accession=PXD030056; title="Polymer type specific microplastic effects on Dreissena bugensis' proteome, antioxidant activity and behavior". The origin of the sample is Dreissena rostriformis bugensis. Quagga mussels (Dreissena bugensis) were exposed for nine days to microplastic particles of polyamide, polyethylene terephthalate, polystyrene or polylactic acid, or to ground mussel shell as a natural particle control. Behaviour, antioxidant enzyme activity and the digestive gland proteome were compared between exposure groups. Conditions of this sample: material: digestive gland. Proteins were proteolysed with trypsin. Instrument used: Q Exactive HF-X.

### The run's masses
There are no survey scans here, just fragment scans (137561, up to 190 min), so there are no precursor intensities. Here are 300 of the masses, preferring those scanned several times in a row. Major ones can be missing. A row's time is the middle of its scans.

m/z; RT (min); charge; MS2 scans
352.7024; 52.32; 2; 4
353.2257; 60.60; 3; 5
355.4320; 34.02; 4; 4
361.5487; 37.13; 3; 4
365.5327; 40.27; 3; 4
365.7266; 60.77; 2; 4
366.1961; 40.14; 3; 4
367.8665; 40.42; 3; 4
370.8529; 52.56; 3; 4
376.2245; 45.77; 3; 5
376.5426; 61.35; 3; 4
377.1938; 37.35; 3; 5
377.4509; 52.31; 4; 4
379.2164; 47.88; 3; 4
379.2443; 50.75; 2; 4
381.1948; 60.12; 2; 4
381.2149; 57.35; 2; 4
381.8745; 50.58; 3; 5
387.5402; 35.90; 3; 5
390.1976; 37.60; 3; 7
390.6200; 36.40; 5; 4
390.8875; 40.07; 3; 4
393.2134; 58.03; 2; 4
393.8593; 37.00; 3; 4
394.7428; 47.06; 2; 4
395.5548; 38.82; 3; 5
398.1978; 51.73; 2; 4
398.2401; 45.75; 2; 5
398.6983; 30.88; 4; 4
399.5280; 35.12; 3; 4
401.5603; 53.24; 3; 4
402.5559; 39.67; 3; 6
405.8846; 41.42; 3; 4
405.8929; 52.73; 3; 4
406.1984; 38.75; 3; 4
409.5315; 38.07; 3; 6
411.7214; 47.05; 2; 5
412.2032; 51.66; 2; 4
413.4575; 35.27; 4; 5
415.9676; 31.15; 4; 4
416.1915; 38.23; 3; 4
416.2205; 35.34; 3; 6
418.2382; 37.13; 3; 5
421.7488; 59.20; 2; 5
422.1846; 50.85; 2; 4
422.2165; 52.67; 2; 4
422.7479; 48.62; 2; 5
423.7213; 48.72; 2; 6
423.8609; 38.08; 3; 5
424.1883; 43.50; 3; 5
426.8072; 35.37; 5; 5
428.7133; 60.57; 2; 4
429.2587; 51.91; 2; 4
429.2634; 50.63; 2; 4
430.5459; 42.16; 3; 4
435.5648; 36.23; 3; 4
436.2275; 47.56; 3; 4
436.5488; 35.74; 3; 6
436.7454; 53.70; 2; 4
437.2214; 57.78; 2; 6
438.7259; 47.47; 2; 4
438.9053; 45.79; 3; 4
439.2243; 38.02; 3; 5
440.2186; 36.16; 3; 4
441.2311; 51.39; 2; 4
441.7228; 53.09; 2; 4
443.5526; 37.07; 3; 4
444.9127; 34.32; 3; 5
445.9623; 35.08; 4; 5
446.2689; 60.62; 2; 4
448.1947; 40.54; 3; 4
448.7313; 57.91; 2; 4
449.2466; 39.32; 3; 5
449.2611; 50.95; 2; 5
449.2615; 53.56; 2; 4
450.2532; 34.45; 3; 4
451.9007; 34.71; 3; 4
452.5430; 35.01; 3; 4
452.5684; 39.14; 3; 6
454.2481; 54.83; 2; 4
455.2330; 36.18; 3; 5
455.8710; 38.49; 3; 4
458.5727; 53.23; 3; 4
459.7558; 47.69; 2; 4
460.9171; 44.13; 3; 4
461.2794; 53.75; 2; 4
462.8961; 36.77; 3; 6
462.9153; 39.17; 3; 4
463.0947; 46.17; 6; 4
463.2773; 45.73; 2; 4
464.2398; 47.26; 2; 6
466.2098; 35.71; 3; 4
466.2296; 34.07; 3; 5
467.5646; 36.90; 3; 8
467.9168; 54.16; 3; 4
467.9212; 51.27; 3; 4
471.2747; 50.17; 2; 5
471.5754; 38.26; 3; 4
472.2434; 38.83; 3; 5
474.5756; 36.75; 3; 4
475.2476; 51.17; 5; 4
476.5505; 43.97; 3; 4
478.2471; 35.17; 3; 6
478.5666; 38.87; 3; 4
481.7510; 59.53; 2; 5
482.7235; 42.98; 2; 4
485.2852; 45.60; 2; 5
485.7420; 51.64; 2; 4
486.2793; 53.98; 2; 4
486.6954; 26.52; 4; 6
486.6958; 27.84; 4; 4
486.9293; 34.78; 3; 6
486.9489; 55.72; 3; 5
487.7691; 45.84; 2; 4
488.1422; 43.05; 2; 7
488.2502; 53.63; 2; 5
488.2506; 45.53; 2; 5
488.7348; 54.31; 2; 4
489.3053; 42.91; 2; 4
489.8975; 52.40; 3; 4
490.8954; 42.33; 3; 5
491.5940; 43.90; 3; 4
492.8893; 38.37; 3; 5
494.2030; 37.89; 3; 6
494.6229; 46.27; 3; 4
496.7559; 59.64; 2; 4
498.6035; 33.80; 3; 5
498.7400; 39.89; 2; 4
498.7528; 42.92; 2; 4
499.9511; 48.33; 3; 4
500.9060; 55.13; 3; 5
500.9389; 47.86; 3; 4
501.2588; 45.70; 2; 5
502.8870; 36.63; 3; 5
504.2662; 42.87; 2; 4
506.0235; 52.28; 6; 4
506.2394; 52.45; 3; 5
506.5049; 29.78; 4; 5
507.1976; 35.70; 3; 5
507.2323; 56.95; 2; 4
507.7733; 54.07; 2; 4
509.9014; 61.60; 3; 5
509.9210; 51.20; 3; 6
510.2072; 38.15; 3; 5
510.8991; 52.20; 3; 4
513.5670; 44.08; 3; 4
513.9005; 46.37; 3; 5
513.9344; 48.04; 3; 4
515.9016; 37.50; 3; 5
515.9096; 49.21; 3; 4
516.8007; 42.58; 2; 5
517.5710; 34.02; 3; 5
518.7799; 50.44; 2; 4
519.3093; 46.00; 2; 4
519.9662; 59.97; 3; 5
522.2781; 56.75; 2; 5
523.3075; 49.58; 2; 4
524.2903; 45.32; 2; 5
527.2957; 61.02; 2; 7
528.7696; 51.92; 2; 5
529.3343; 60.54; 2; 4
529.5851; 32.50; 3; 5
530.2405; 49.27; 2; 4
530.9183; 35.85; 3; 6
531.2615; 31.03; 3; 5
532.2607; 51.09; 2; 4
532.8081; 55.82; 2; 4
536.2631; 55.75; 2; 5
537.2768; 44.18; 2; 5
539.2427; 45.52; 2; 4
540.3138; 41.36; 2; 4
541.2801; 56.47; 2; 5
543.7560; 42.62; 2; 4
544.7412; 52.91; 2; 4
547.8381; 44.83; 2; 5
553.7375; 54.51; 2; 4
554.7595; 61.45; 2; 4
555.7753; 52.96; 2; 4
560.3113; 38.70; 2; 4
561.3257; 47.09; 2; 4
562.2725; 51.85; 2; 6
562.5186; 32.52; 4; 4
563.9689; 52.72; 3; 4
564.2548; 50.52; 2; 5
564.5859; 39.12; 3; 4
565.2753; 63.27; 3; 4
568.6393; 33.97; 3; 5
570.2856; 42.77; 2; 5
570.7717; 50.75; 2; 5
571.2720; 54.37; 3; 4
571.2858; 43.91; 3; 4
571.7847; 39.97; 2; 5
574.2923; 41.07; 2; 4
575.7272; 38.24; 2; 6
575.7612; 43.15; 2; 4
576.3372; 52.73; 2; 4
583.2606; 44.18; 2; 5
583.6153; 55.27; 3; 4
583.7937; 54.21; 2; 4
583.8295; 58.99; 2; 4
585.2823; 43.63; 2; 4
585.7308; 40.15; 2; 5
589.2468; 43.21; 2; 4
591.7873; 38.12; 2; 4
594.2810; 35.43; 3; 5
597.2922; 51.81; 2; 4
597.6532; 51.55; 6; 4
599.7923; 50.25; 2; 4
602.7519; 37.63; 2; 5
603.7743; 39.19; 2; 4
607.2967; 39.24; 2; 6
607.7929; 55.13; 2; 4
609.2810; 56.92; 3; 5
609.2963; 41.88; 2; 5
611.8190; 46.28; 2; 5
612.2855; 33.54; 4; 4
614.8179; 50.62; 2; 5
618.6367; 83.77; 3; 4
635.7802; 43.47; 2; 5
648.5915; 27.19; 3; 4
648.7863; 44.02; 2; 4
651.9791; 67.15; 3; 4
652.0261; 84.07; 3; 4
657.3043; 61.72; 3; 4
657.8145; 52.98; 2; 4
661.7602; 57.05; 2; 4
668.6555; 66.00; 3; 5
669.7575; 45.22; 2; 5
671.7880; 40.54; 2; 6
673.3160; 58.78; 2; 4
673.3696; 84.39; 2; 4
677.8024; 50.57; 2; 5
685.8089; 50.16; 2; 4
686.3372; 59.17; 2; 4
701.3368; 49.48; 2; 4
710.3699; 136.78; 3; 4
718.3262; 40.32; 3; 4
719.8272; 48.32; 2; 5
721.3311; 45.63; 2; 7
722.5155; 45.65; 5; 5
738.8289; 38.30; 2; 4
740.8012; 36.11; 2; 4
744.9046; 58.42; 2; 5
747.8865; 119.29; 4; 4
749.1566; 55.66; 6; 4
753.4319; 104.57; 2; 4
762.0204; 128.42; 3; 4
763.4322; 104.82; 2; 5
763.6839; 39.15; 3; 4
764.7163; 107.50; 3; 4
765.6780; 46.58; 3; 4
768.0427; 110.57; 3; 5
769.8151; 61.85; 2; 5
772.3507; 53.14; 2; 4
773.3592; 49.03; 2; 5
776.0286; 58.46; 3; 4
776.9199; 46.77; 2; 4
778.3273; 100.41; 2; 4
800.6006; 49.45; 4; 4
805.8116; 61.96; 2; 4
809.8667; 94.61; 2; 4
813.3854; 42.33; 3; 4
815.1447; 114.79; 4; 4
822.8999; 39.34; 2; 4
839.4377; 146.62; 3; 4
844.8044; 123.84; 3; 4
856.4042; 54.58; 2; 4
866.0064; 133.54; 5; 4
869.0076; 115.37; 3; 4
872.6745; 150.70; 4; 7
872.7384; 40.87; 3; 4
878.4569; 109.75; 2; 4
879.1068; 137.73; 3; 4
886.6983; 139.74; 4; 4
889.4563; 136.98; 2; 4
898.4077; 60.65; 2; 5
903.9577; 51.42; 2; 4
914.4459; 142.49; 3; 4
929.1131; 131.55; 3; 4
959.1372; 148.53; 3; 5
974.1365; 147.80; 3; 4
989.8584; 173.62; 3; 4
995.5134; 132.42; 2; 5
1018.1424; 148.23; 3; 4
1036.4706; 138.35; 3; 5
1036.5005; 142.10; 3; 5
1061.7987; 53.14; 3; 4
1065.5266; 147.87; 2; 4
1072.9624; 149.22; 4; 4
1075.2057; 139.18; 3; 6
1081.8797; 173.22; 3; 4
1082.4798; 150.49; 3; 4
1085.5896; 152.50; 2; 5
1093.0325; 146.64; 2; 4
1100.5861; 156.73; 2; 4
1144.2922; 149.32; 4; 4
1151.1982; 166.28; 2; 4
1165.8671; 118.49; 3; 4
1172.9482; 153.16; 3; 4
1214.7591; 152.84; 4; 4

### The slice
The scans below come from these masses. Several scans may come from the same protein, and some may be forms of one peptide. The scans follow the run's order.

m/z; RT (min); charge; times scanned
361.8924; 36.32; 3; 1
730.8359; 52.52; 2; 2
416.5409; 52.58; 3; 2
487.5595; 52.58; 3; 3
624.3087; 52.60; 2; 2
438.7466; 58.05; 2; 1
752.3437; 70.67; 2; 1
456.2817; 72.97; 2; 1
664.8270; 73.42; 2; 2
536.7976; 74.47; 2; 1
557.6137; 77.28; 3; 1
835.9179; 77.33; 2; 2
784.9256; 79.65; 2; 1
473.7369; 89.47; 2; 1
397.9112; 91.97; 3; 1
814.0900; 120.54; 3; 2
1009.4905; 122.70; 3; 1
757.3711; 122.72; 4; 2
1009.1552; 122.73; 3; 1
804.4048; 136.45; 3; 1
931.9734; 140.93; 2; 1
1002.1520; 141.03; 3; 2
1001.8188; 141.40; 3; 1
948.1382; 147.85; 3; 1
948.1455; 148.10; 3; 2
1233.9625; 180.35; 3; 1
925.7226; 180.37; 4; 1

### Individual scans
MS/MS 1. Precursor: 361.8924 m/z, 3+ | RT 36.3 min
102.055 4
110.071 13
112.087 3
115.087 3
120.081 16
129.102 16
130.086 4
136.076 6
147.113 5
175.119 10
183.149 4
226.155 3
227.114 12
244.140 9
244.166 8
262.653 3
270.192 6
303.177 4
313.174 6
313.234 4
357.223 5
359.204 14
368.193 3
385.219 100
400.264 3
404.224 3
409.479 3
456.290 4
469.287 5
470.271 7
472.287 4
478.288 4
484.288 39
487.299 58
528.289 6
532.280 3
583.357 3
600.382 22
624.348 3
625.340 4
Potential peptides:
1. RIDVLSRPK (prob. 99%)
Peak assignments:
112.087 → imm. R-NH3
129.102 → y1-H2O
130.086 → y1-NH3
147.113 → y1
226.155 → y2-H2O
244.140 → int. SR
244.166 → y2
270.192 → b2
357.223 → a3
368.193 → b3-NH3
385.219 → b3
400.264 → y3
456.290 → a4
469.287 → b8 2+
470.271 → y4-NH3
484.288 → b4
487.299 → y4
583.357 → y5-NH3
600.382 → y5

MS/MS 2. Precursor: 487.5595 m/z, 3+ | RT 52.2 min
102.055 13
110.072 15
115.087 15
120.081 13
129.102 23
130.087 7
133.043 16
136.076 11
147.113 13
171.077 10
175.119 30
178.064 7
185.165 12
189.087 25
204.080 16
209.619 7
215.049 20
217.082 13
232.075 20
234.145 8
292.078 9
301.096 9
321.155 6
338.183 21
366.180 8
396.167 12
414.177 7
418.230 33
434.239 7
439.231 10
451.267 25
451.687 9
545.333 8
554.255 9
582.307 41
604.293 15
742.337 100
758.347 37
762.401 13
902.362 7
Potential peptides:
1. EFHLNDTGEPSSK (prob. 99%)
Peak assignments:
102.055 → a1
110.072 → imm. H
120.081 → imm. F
129.102 → y1-H2O
130.087 → y1-NH3
147.113 → y1
209.619 → y4 2+
234.145 → y2
321.155 → b5 2+
396.167 → b3-H2O
414.177 → b3
418.230 → y4
604.293 → y6

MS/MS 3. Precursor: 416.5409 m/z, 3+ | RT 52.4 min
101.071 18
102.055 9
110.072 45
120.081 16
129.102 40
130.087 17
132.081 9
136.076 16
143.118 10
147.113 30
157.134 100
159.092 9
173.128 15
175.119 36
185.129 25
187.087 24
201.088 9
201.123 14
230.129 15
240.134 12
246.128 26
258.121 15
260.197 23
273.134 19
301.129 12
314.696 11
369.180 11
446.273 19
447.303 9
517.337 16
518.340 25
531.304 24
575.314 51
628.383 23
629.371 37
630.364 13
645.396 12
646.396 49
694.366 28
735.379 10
Potential peptides:
1. C[Carbamidomethyl]IAEVYHEVK (prob. 60%)
Peak assignments:
102.055 → imm. E
110.072 → imm. H
129.102 → y1-H2O
130.087 → y1-NH3
136.076 → imm. Y
147.113 → y1
246.128 → a2

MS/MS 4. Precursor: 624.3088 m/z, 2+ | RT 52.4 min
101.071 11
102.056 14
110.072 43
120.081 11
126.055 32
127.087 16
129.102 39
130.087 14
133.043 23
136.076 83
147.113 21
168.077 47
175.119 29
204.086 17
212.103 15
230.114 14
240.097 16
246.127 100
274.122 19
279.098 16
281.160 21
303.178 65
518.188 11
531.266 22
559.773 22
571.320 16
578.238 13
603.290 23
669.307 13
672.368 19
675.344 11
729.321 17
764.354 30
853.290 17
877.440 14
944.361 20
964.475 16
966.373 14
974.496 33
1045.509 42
Potential peptides:
1. C[Carbamidomethyl]IAEVYHEVK (prob. 90%)
Peak assignments:
102.056 → imm. E
110.072 → imm. H
129.102 → y1-H2O
130.087 → y1-NH3
133.043 → a1
136.076 → imm. Y
147.113 → y1
246.127 → a2
274.122 → b2
675.344 → y5
974.496 → y8

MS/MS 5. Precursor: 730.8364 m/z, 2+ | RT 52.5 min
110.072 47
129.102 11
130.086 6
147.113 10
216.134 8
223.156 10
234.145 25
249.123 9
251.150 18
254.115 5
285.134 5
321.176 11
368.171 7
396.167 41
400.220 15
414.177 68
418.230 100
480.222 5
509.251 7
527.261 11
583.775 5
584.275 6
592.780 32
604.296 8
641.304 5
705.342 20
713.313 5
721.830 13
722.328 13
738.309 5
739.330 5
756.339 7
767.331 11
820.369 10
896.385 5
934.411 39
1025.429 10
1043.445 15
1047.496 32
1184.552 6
The same neutral mass as scan 2, in a different charge state and at about the same time. Recurring here: that scan's b3, y1, y2, y4 and y6.
Potential peptides:
1. EFHLNDTGEPSSK (prob. 99%)
Peak assignments:
110.072 → imm. H
129.102 → y1-H2O
130.086 → y1-NH3
147.113 → y1
216.134 → y2-H2O
223.156 → int. HL-CO
234.145 → y2
249.123 → a2
251.150 → int. HL
285.134 → int. FH
321.176 → y3
396.167 → b3-H2O
400.220 → y4-H2O
414.177 → b3
418.230 → y4
480.222 → int. HLND
509.251 → b4-H2O
527.261 → b4
583.775 → y11-H2O 2+
584.275 → y11-H2O 2+ 13C
592.780 → y11 2+
604.296 → y6
641.304 → b5
705.342 → y7
721.830 → parent-H2O 2+
722.328 → parent-NH3 2+
820.369 → y8
896.385 → b8-H2O
934.411 → y9
1025.429 → b9-H2O
1043.445 → b9
1047.496 → y10
1184.552 → y11

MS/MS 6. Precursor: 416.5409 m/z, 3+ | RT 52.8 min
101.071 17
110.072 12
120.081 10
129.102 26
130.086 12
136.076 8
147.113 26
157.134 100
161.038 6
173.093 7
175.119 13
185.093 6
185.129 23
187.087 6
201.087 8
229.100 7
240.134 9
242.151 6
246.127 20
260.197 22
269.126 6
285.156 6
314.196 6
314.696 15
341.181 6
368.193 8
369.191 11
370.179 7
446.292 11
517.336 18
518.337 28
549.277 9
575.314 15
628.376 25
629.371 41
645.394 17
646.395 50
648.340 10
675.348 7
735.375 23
Potential peptides:
1. C[Carbamidomethyl]IAEVYHEVK (prob. 60%)
Peak assignments:
110.072 → imm. H
129.102 → y1-H2O
130.086 → y1-NH3
136.076 → imm. Y
147.113 → y1
246.127 → a2
675.348 → y5

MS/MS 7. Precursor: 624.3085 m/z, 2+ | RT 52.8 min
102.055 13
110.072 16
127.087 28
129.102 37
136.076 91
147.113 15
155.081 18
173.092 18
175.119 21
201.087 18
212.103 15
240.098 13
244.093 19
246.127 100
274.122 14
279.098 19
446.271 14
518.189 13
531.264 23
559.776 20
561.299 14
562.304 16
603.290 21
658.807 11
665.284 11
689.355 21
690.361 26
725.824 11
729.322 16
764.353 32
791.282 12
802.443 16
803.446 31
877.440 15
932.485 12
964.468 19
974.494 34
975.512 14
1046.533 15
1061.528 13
The same precursor as scan 4 and at about the same time. Recurring here: that scan's b2, y1 and y8.
Potential peptides:
1. C[Carbamidomethyl]IAEVYHEVK (prob. 60%)
Peak assignments:
102.055 → imm. E
110.072 → imm. H
129.102 → y1-H2O
136.076 → imm. Y
147.113 → y1
246.127 → a2
274.122 → b2
974.494 → y8

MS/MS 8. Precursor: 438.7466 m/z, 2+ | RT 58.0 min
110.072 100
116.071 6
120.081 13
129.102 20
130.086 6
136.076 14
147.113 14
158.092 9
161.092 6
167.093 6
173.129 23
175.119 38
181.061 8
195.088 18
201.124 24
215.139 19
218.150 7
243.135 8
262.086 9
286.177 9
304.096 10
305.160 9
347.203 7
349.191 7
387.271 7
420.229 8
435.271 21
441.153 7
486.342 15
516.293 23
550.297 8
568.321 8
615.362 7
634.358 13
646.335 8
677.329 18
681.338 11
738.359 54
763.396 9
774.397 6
Potential peptides:
1. IETLAMAK (prob. 99%)
Peak assignments:
129.102 → y1-H2O
130.086 → y1-NH3
147.113 → y1
201.124 → y2-NH3
215.139 → a2
218.150 → y2
243.135 → b2
286.177 → int. TLA
349.191 → y3
420.229 → y4
634.358 → y6
763.396 → y7

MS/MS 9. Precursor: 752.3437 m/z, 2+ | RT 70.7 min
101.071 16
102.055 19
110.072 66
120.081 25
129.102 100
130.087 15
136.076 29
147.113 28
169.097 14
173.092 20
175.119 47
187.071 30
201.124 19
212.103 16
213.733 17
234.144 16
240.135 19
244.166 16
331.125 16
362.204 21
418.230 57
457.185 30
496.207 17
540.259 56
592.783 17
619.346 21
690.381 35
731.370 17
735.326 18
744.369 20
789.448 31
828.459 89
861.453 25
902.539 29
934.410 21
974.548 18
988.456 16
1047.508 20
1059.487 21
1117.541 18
Relative to scan 5, this peptide measures about 43.01 Da heavier. Shared peaks include scan 5's y1, y2, y4, y9, y10 and y11 2+. Shifted by that mass: that scan's b3 to 457.185.
Potential peptides:
1. [Carbamyl]-EFHLNDTGEPSSK (prob. 80%)
Peak assignments:
102.055 → imm. E
110.072 → imm. H
120.081 → imm. F
129.102 → y1-H2O
130.087 → y1-NH3
147.113 → y1
234.144 → y2
331.125 → int. NDT
418.230 → y4
457.185 → b3
592.783 → y11 2+
934.410 → y9
1047.508 → y10

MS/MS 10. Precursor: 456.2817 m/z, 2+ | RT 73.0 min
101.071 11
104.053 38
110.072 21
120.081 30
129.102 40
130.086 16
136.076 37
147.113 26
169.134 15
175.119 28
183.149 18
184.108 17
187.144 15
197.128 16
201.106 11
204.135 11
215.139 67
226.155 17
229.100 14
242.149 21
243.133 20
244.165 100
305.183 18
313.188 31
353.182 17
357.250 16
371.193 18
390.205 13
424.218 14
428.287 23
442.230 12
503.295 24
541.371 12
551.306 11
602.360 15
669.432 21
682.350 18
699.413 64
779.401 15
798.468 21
Potential peptides:
1. IEQLALPK (prob. 99%)
Peak assignments:
101.071 → imm. Q
129.102 → y1-H2O
130.086 → y1-NH3
147.113 → y1
215.139 → a2
226.155 → y2-H2O
243.133 → b2
244.165 → y2
313.188 → int. QLA
353.182 → b3-H2O
357.250 → y3
371.193 → b3
428.287 → y4
442.230 → int. EQLA
541.371 → y5
669.432 → y6
798.468 → y7

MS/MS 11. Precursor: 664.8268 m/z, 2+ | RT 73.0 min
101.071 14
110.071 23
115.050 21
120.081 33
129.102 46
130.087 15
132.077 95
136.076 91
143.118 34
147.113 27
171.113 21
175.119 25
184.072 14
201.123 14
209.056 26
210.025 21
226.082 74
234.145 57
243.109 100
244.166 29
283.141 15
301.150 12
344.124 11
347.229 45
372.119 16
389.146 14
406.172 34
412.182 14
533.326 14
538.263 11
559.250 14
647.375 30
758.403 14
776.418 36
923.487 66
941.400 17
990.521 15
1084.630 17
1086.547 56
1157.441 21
Potential peptides:
1. NQYFENSVISK (prob. 99%)
Peak assignments:
101.071 → imm. Q
120.081 → imm. F
129.102 → y1-H2O
130.087 → y1-NH3
136.076 → imm. Y
147.113 → y1
201.123 → int. IS
226.082 → b2-NH3
234.145 → y2
243.109 → b2
283.141 → int. NSV-H2O
301.150 → int. NSV
347.229 → y3
389.146 → b3-NH3
406.172 → b3
533.326 → y5
647.375 → y6
758.403 → y7-H2O
776.418 → y7
923.487 → y8
1086.547 → y9

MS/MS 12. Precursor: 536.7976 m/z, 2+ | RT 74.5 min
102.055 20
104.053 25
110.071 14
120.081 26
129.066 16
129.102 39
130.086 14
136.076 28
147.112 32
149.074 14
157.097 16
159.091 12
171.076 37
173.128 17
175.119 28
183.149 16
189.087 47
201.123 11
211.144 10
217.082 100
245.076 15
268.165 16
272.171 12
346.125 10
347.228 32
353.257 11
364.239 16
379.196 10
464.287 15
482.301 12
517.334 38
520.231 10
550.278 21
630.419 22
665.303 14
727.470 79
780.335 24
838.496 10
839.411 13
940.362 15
Potential peptides:
1. TDEPLGITVK (prob. 99%)
Peak assignments:
102.055 → imm. E
129.102 → y1-H2O
130.086 → y1-NH3
147.112 → y1
173.128 → int. TV-CO
183.149 → int. PL-CO
189.087 → a2
201.123 → int. TV
211.144 → int. PL
217.082 → b2
245.076 → int. DE
268.165 → int. PLG
346.125 → b3
347.228 → y3
364.239 → y7 2+
517.334 → y5
630.419 → y6
727.470 → y7
838.496 → y8-H2O
Probably mixed in: MC[Carbamidomethyl]DDMFPR, charge 2, m/z 536.21; its peaks: y1 175.119, y2 272.171, y4 550.278, y5 665.303, y6 780.335, y7 940.362

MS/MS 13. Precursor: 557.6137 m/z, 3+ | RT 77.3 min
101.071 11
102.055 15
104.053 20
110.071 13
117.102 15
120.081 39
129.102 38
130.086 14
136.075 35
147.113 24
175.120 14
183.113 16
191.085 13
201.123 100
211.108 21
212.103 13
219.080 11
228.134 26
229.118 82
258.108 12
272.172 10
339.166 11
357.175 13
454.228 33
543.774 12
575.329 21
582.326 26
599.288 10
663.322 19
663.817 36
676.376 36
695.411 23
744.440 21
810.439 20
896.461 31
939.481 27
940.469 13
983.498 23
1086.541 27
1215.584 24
Potential peptides:
1. VEVQEFEDIKSGYK (prob. 98%)
Peak assignments:
101.071 → imm. Q
102.055 → imm. E
120.081 → imm. F
129.102 → y1-H2O
130.086 → y1-NH3
136.075 → imm. Y
147.113 → y1
201.123 → a2
211.108 → b2-H2O
228.134 → int. VQ
229.118 → b2
258.108 → int. QE
339.166 → int. EVQ-H2O
357.175 → int. EVQ
454.228 → y4
543.774 → y9 2+
582.326 → y5
599.288 → y10-H2O 2+
663.322 → y11-H2O 2+
663.817 → y11-NH3 2+
695.411 → y6
810.439 → y7
939.481 → y8
1086.541 → y9
1215.584 → y10

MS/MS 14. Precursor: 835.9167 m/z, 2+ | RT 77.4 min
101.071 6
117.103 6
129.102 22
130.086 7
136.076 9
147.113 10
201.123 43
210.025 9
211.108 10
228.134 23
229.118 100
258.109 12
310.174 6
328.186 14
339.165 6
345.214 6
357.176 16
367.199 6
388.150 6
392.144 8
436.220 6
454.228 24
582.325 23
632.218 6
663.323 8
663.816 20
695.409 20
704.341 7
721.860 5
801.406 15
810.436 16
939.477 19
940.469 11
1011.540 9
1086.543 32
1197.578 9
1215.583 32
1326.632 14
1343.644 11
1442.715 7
The same neutral mass as scan 13, in a different charge state and at about the same time. The peaks in common include that scan's y1, y4, y5, y6, y7, y8, y9 and y10.
Potential peptides:
1. VEVQEFEDIKSGYK (prob. 99%)
Peak assignments:
101.071 → imm. Q
129.102 → y1-H2O
130.086 → y1-NH3
136.076 → imm. Y
147.113 → y1
201.123 → a2
211.108 → b2-H2O
228.134 → int. VQ
229.118 → b2
258.109 → int. QE
310.174 → y2
328.186 → b3
339.165 → int. EVQ-H2O
357.176 → int. EVQ
367.199 → y3
392.144 → int. FED
436.220 → y4-H2O
454.228 → y4
582.325 → y5
663.323 → y11-H2O 2+
663.816 → y11-NH3 2+
695.409 → y6
721.860 → y12 2+
810.436 → y7
939.477 → y8
1086.543 → y9
1197.578 → y10-H2O
1215.583 → y10
1326.632 → y11-NH3
1343.644 → y11
1442.715 → y12

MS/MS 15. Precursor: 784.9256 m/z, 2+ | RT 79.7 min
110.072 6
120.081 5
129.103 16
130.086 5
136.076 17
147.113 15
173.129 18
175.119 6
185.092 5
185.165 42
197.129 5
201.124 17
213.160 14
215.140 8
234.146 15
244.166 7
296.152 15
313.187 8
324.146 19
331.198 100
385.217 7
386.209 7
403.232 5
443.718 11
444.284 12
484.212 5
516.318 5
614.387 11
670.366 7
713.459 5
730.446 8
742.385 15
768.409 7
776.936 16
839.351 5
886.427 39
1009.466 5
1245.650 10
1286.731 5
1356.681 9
Potential peptides:
1. IVGDDNNQVGLIPSK (prob. 90%)
Peak assignments:
129.103 → y1-H2O
130.086 → y1-NH3
147.113 → y1
185.092 → int. PS
185.165 → a2
213.160 → b2
234.146 → y2
313.187 → y3-H2O
331.198 → y3
444.284 → y4
614.387 → y6
713.459 → y7
839.351 → b8-NH3
1356.681 → y13

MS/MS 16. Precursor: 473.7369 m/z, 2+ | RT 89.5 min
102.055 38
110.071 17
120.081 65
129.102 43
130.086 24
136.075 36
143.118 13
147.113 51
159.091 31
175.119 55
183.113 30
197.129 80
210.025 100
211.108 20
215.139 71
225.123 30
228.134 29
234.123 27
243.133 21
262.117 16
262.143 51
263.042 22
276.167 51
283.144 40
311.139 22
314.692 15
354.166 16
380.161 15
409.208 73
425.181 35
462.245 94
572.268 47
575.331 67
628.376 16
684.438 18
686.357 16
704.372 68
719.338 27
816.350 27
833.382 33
Potential peptides:
1. INFYFDK (prob. 99%)
Peak assignments:
120.081 → imm. F
129.102 → y1-H2O
130.086 → y1-NH3
136.075 → imm. Y
147.113 → y1
211.108 → b2-NH3
228.134 → b2
409.208 → y3
425.181 → int. NFY
572.268 → y4
719.338 → y5
816.350 → y6-NH3
833.382 → y6

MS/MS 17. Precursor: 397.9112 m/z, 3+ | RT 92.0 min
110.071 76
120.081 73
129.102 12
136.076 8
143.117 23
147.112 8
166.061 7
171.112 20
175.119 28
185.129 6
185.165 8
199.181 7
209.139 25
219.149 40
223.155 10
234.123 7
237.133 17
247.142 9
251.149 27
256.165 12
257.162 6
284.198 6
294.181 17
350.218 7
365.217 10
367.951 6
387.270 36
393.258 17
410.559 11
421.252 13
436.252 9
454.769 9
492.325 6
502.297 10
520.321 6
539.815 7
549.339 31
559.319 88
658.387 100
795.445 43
Potential peptides:
1. LGLLHVGDIVR (prob. 99%)
Peak assignments:
110.071 → imm. H
143.117 → a2
171.112 → b2
175.119 → y1
209.139 → int. HV-CO
223.155 → int. LH-CO
237.133 → int. HV
251.149 → int. LH
257.162 → y2-NH3
284.198 → b3
350.218 → int. LHV
387.270 → y3
421.252 → int. GLLH
454.769 → y8 2+
502.297 → y4
539.815 → y10 2+
559.319 → y5
658.387 → y6
795.445 → y7

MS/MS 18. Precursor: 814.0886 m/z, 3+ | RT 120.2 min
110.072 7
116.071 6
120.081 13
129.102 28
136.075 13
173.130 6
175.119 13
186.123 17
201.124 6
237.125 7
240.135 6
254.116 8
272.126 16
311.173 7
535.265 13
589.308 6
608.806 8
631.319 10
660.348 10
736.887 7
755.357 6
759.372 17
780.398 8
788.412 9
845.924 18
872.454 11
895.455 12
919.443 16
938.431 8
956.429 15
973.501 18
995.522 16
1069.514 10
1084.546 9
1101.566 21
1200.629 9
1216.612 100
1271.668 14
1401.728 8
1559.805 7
Potential peptides:
1. PAAASVEESNLVAVQTLQNNLDR selected as M+1 (prob. 99%)
Peak assignments:
175.119 → y1
240.135 → b3
311.173 → b4
631.319 → y5
755.357 → b8
759.372 → y6
872.454 → y7
938.431 → b10-H2O
956.429 → b10
973.501 → y8
1069.514 → b11
1084.546 → y9-NH3
1101.566 → y9
1200.629 → y10
1271.668 → y11

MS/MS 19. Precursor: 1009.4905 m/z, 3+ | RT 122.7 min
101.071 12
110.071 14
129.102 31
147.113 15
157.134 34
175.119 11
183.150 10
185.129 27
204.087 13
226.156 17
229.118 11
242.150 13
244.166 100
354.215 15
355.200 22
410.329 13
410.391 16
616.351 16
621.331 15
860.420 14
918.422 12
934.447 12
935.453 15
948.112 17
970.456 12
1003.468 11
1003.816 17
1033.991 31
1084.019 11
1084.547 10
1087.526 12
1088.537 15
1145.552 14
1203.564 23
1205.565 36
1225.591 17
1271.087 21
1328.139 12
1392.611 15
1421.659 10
Potential peptides:
1. AILDAHDDIIDRNFEEAQVEDMIQPK selected as M+1 (prob. 55%)
2. AILDAHDDIIDRN[Deamidated]FEEAQVEDMIQPK (prob. 30%)
Peak assignments for the first candidate:
101.071 → imm. Q
110.071 → imm. H
129.102 → y1-H2O
147.113 → y1
157.134 → a2
185.129 → b2
226.156 → y2-H2O
229.118 → int. LD
242.150 → int. IQ
244.166 → y2
354.215 → y3-H2O
355.200 → y3-NH3
616.351 → y5
621.331 → b6
860.420 → y7
934.447 → b16 2+
1033.991 → b18 2+
1145.552 → y19 2+
1205.565 → b21 2+
1271.087 → b22 2+

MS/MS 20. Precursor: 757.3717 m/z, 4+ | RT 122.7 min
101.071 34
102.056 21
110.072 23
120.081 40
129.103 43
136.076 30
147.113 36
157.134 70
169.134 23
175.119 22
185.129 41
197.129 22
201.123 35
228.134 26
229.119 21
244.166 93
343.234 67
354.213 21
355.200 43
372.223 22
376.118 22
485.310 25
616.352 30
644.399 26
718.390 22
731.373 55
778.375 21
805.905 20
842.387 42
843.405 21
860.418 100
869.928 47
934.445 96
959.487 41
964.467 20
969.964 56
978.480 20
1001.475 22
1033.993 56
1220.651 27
Potential peptides:
1. AILDAHDDIIDRNFEEAQVEDMIQPK selected as M+1 (prob. 99%)
Peak assignments:
101.071 → imm. Q
102.056 → imm. E
110.072 → imm. H
120.081 → imm. F
129.103 → y1-H2O
147.113 → y1
157.134 → a2
185.129 → b2
201.123 → int. LD-CO
228.134 → int. QV
229.119 → int. LD
244.166 → y2
354.213 → y3-H2O
355.200 → y3-NH3
372.223 → y3
376.118 → int. EDM
485.310 → y4
616.352 → y5
731.373 → y6
860.418 → y7
869.928 → b15 2+
934.445 → b16 2+
959.487 → y8
964.467 → b9
969.964 → b17 2+
1033.993 → b18 2+

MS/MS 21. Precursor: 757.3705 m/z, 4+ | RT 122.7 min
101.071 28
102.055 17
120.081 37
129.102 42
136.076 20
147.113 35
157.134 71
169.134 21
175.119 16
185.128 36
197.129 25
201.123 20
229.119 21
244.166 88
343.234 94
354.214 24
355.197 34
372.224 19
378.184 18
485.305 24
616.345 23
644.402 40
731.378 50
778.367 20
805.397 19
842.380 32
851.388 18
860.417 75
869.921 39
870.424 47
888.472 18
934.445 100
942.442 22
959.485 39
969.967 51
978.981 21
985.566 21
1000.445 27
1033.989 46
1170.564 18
Potential peptides:
1. AILDAHDDIIDRNFEEAQVEDMIQPK selected as M+1 (prob. 99%)
Peak assignments:
101.071 → imm. Q
102.055 → imm. E
120.081 → imm. F
129.102 → y1-H2O
147.113 → y1
157.134 → a2
185.128 → b2
201.123 → int. LD-CO
229.119 → int. LD
244.166 → y2
354.214 → y3-H2O
355.197 → y3-NH3
372.224 → y3
485.305 → y4
616.345 → y5
731.378 → y6
805.397 → b14 2+
851.388 → b8
860.417 → y7
869.921 → b15 2+
870.424 → b15 2+ 13C
934.445 → b16 2+
959.485 → y8
969.967 → b17 2+
1033.989 → b18 2+

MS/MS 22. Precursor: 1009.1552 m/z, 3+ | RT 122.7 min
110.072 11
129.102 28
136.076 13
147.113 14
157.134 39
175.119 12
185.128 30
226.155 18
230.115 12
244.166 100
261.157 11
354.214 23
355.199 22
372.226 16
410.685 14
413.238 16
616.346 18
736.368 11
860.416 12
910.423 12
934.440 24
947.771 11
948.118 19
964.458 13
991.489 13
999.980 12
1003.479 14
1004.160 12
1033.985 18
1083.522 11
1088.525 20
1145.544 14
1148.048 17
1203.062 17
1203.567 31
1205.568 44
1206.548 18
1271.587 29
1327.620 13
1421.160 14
Potential peptides:
1. AILDAHDDIIDRNFEEAQVEDMIQPK (prob. 99%)
Peak assignments:
110.072 → imm. H
129.102 → y1-H2O
147.113 → y1
157.134 → a2
185.128 → b2
226.155 → y2-H2O
244.166 → y2
354.214 → y3-H2O
355.199 → y3-NH3
372.226 → y3
413.238 → b4
616.346 → y5
736.368 → b7
860.416 → y7
934.440 → b16 2+
964.458 → b9
1003.479 → parent-NH3 3+
1033.985 → b18 2+
1083.522 → b19 2+
1145.544 → y19 2+
1148.048 → b20 2+
1203.062 → y20 2+
1203.567 → y20 2+ 13C
1205.568 → b21 2+
1271.587 → y21 2+
1327.620 → b23 2+
1421.160 → y24 2+

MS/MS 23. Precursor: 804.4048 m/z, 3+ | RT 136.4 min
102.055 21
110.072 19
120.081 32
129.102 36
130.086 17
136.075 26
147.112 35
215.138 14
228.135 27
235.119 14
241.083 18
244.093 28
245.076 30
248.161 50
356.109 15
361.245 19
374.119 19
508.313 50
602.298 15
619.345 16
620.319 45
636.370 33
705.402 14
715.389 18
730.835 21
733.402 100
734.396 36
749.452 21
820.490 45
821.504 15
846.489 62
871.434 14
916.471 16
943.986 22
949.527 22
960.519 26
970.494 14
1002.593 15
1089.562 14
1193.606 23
Potential peptides:
1. HPQVSALLNEEDEEALQFLTK (prob. 99%)
Peak assignments:
102.055 → imm. E
110.072 → imm. H
120.081 → imm. F
129.102 → y1-H2O
130.086 → y1-NH3
147.112 → y1
215.138 → int. LT
228.135 → int. QV
235.119 → b2
244.093 → int. NE
245.076 → int. ED
248.161 → y2
356.109 → int. EED-H2O
361.245 → y3
374.119 → int. EED
508.313 → y4
602.298 → b6-H2O
619.345 → y5-NH3
620.319 → b6
636.370 → y5
705.402 → a7
715.389 → b7-H2O
733.402 → b7
749.452 → y6
820.490 → y7
846.489 → b8
949.527 → y8
960.519 → b9
1089.562 → b10
1193.606 → y10

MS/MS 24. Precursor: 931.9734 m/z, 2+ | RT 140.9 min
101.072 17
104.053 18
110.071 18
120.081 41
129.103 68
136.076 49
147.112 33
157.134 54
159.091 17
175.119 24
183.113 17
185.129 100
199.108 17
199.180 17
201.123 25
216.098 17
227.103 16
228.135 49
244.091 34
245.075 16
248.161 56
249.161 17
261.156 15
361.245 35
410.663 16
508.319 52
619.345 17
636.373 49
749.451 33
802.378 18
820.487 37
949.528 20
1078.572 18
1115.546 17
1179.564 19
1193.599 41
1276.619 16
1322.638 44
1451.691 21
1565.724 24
Relative to scan 23, this peptide measures about 548.26 Da lighter. Recurring here: scan 23's y2, y3, y4, y5, y6, y7, y8 and y10.
Potential peptides:
1. ALLNEEDEEALQFLTK (prob. 99%)
Peak assignments:
101.072 → imm. Q
120.081 → imm. F
129.103 → y1-H2O
147.112 → y1
157.134 → a2
185.129 → b2
216.098 → int. NE-CO
228.135 → int. LN
244.091 → int. NE
245.075 → int. ED
248.161 → y2
261.156 → int. FL
361.245 → y3
508.319 → y4
619.345 → y5-NH3
636.373 → y5
749.451 → y6
820.487 → y7
949.528 → y8
1078.572 → y9
1193.599 → y10
1322.638 → y11
1451.691 → y12
1565.724 → y13

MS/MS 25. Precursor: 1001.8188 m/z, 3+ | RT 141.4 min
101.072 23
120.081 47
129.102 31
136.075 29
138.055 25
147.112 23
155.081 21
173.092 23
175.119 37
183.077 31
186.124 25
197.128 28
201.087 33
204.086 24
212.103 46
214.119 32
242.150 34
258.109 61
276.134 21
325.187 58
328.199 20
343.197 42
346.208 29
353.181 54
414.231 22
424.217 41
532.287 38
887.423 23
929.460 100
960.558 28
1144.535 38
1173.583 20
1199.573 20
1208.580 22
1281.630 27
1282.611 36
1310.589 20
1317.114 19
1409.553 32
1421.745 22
Potential peptides:
1. EAGLAFQDGDILHVLNHEDPNWWQAK (prob. 90%)
Peak assignments:
101.072 → imm. Q
120.081 → imm. F
129.102 → y1-H2O
147.112 → y1
173.092 → a2
183.077 → b2-H2O
201.087 → b2
212.103 → int. PN
242.150 → int. AGL
258.109 → b3
276.134 → int. FQ
328.199 → y3-H2O
346.208 → y3
353.181 → b4-H2O
424.217 → b5-H2O
532.287 → y4
887.423 → y14 2+
929.460 → y7
1310.589 → y10

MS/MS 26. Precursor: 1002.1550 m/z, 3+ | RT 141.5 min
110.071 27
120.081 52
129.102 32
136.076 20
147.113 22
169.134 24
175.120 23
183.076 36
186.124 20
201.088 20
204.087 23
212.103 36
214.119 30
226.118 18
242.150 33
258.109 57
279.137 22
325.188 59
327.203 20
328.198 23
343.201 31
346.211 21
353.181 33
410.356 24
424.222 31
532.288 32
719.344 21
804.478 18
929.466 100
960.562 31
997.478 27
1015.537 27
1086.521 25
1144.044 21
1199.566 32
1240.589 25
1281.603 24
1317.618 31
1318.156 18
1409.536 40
Potential peptides:
1. EAGLAFQDGDILHVLNHEDPNWWQAK selected as M+1 (prob. 90%)
Peak assignments:
110.071 → imm. H
120.081 → imm. F
129.102 → y1-H2O
147.113 → y1
183.076 → b2-H2O
201.088 → b2
212.103 → int. PN
242.150 → int. AGL
258.109 → b3
327.203 → int. VLN
328.198 → y3-H2O
346.211 → y3
353.181 → b4-H2O
424.222 → b5-H2O
532.288 → y4
929.466 → y7
1086.521 → b20 2+
1144.044 → y19 2+
1199.566 → y20-NH3 2+
1281.603 → y21 2+

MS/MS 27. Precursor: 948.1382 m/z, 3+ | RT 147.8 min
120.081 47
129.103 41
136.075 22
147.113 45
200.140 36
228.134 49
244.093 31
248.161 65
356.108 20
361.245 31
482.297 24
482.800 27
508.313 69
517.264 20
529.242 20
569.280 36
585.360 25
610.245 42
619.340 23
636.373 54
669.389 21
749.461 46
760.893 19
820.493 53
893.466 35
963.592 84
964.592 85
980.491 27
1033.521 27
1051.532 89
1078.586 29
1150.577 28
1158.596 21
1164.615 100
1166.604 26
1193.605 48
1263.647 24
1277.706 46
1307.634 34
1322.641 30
Relative to scan 23, this peptide measures about 431.20 Da heavier. Shared peaks include that scan's y1, y2, y3, y4, y5, y6, y7 and y10. Shifted by that mass: that scan's b6 to 1051.532 (b10 here), b7 to 1164.615 (b11 here), b8 to 1277.706 (b12 here).
Potential peptides:
1. AFVNHPQVSALLNEEDEEALQFLTK (prob. 90%)
Peak assignments:
120.081 → imm. F
129.103 → y1-H2O
147.113 → y1
200.140 → int. QV-CO
228.134 → int. QV
244.093 → int. NE
248.161 → y2
361.245 → y3
508.313 → y4
517.264 → b10-H2O 2+
569.280 → b5
619.340 → y5-NH3
636.373 → y5
749.461 → y6
760.893 → b14 2+
820.493 → y7
893.466 → b8
980.491 → b9
1033.521 → b10-H2O
1051.532 → b10
1078.586 → y9
1164.615 → b11
1193.605 → y10
1277.706 → b12
1322.641 → y11

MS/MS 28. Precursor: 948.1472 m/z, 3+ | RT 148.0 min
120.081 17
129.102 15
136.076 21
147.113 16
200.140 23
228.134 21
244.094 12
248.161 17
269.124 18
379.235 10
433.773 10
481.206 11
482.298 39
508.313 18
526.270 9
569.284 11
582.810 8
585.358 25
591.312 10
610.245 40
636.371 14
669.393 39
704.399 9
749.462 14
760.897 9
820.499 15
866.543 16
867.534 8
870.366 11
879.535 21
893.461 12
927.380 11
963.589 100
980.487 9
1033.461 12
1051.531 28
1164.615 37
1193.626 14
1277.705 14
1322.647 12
The same precursor as scan 27 and at about the same time. Shared peaks include scan 27's b14 2+, y1, y2, y4, y5, y6, y7 and y11.
Potential peptides:
1. AFVNHPQVSALLNEEDEEALQFLTK (prob. 99%)
Peak assignments:
120.081 → imm. F
129.102 → y1-H2O
147.113 → y1
248.161 → y2
508.313 → y4
526.270 → b10 2+
569.284 → b5
582.810 → b11 2+
636.371 → y5
749.462 → y6
760.897 → b14 2+
820.499 → y7
893.461 → b8
980.487 → b9
1051.531 → b10
1164.615 → b11
1277.705 → b12
1322.647 → y11

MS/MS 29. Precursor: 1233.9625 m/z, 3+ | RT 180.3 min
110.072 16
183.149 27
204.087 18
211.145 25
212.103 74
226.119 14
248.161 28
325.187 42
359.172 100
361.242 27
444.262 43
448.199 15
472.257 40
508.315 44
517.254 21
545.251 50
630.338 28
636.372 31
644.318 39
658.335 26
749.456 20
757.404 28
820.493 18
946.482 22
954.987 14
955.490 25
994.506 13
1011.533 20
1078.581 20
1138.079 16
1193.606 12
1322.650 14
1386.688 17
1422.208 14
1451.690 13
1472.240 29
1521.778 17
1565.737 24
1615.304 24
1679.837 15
Against scan 28, this peptide measures about 857.45 Da heavier. Recurring here: scan 28's y2, y4, y5, y6, y7 and y11. Shifted by that mass, divided by the ion's charge: that scan's b10 2+ to 954.987 (b17 2+ here), b11 2+ to 1011.533 (b18 2+ here).
Potential peptides:
1. IPNFWVTAFVNHPQVSALLNEEDEEALQFLTK (prob. 99%)
Peak assignments:
110.072 → imm. H
183.149 → a2
211.145 → b2
212.103 → int. PN
226.119 → int. PQ
248.161 → y2
325.187 → b3
359.172 → int. PNF
361.242 → y3
444.262 → a4
448.199 → int. NFW
472.257 → b4
508.315 → y4
545.251 → int. PNFW
630.338 → a5
636.372 → y5
644.318 → int. PNFWV
658.335 → b5
749.456 → y6
757.404 → b6
820.493 → y7
946.482 → b17-NH3 2+
954.987 → b17 2+
955.490 → b17 2+ 13C
1011.533 → b18 2+
1078.581 → y9
1193.606 → y10
1322.650 → y11
1451.690 → y12
1472.240 → y26 2+
1521.778 → y27 2+
1565.737 → y13
1679.837 → y29-NH3 2+

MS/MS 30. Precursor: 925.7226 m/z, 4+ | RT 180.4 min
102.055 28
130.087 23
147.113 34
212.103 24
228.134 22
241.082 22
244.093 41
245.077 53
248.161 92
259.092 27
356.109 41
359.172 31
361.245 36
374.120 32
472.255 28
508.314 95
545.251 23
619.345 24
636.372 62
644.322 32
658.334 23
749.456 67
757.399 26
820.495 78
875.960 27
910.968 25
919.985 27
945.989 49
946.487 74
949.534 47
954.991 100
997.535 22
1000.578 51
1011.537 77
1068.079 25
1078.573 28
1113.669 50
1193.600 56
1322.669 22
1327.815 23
The same neutral mass as scan 29, in a different charge state and at about the same time. The peaks in common include that scan's y2, y3, y4, y5, y6, y7, y9 and y10.
Potential peptides:
1. IPNFWVTAFVNHPQVSALLNEEDEEALQFLTK (prob. 99%)
Peak assignments:
102.055 → imm. E
130.087 → y1-NH3
147.113 → y1
212.103 → int. PN
228.134 → int. QV
241.082 → int. EE-H2O
244.093 → int. NE
245.077 → int. ED
248.161 → y2
259.092 → int. EE
356.109 → int. EED-H2O
359.172 → int. PNF
361.245 → y3
374.120 → int. EED
472.255 → b4
508.314 → y4
545.251 → int. PNFW
619.345 → y5-NH3
636.372 → y5
644.322 → int. PNFWV
658.334 → b5
749.456 → y6
757.399 → b6
820.495 → y7
875.960 → b15 2+
910.968 → b16-NH3 2+
945.989 → b17-H2O 2+
946.487 → b17-NH3 2+
949.534 → y8
954.991 → b17 2+
1011.537 → b18 2+
1068.079 → b19 2+
1078.573 → y9
1193.600 → y10

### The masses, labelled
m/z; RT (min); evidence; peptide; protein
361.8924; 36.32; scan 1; RIDVLSRPK; Testicular haploid expressed protein (A0A9D4LLL7)
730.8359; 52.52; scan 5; EFHLNDTGEPSSK; SET protein (A0A9D4FEH6)
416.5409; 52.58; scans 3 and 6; C[Carbamidomethyl]IAEVYHEVK (uncertain); MAGUK p55 subfamily member 6 (A0A9D4DQ46), if the peptide is right
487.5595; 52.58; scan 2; EFHLNDTGEPSSK; SET protein (A0A9D4FEH6)
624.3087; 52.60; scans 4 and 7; C[Carbamidomethyl]IAEVYHEVK; MAGUK p55 subfamily member 6 (A0A9D4DQ46)
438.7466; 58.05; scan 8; IETLAMAK; Testicular haploid expressed protein (A0A9D4LLL7)
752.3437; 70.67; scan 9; [Carbamyl]-EFHLNDTGEPSSK (uncertain); SET protein (A0A9D4FEH6), if the peptide is right
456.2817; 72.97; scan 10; IEQLALPK; Testicular haploid expressed protein (A0A9D4LLL7)
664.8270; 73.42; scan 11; NQYFENSVISK; SET protein (A0A9D4FEH6)
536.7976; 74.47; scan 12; TDEPLGITVK; MAGUK p55 subfamily member 6 (A0A9D4DQ46)
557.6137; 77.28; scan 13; VEVQEFEDIKSGYK; SET protein (A0A9D4FEH6)
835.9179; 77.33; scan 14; VEVQEFEDIKSGYK; SET protein (A0A9D4FEH6)
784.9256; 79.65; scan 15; IVGDDNNQVGLIPSK; MAGUK p55 subfamily member 6 (A0A9D4DQ46)
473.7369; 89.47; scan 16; INFYFDK; SET protein (A0A9D4FEH6)
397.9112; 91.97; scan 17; LGLLHVGDIVR; MAGUK p55 subfamily member 6 (A0A9D4DQ46)
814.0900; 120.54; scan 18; PAAASVEESNLVAVQTLQNNLDR selected as M+1; MAGUK p55 subfamily member 6 (A0A9D4DQ46)
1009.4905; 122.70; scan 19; AILDAHDDIIDRNFEEAQVEDMIQPK selected as M+1 (uncertain); MAGUK p55 subfamily member 6 (A0A9D4DQ46)
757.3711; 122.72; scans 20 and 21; AILDAHDDIIDRNFEEAQVEDMIQPK selected as M+1; MAGUK p55 subfamily member 6 (A0A9D4DQ46)
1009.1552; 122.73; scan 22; AILDAHDDIIDRNFEEAQVEDMIQPK; MAGUK p55 subfamily member 6 (A0A9D4DQ46)
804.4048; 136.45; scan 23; HPQVSALLNEEDEEALQFLTK; SET protein (A0A9D4FEH6)
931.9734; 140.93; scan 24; ALLNEEDEEALQFLTK; SET protein (A0A9D4FEH6)
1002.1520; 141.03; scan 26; EAGLAFQDGDILHVLNHEDPNWWQAK selected as M+1; MAGUK p55 subfamily member 6 (A0A9D4DQ46)
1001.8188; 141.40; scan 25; EAGLAFQDGDILHVLNHEDPNWWQAK; MAGUK p55 subfamily member 6 (A0A9D4DQ46)
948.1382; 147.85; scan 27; AFVNHPQVSALLNEEDEEALQFLTK; SET protein (A0A9D4FEH6)
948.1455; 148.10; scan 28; AFVNHPQVSALLNEEDEEALQFLTK; SET protein (A0A9D4FEH6)
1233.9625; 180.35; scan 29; IPNFWVTAFVNHPQVSALLNEEDEEALQFLTK; SET protein (A0A9D4FEH6)
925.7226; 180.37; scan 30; IPNFWVTAFVNHPQVSALLNEEDEEALQFLTK; SET protein (A0A9D4FEH6)

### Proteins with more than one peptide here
- Scans 1, 8 and 10: 3 peptides of Testicular haploid expressed protein (DPMN_102590, A0A9D4LLL7, Dreissena polymorpha). These scans cover residues 12-20, 130-137 and 169-176 of its 255 residues.
- Scans 2, 5, 11, 13, 14, 16, 23, 24, 27, 28, 29 and 30: 8 peptides of SET protein (DPMN_149812, A0A9D4FEH6, Dreissena polymorpha). These scans cover residues 53-129 of its 312 residues. Scan 9 may belong here too.
- Scans 4, 12, 15, 17, 18, 19, 20, 21, 22, 25 and 26: 7 peptides of MAGUK p55 subfamily member 6 (DPMN_188055, A0A9D4DQ46, Dreissena polymorpha). These scans cover residues 2-24, 78-87, 110-135, 158-167, 188-198 and 259-299 of its 495 residues. Scans 3, 6 and 7 may belong here too.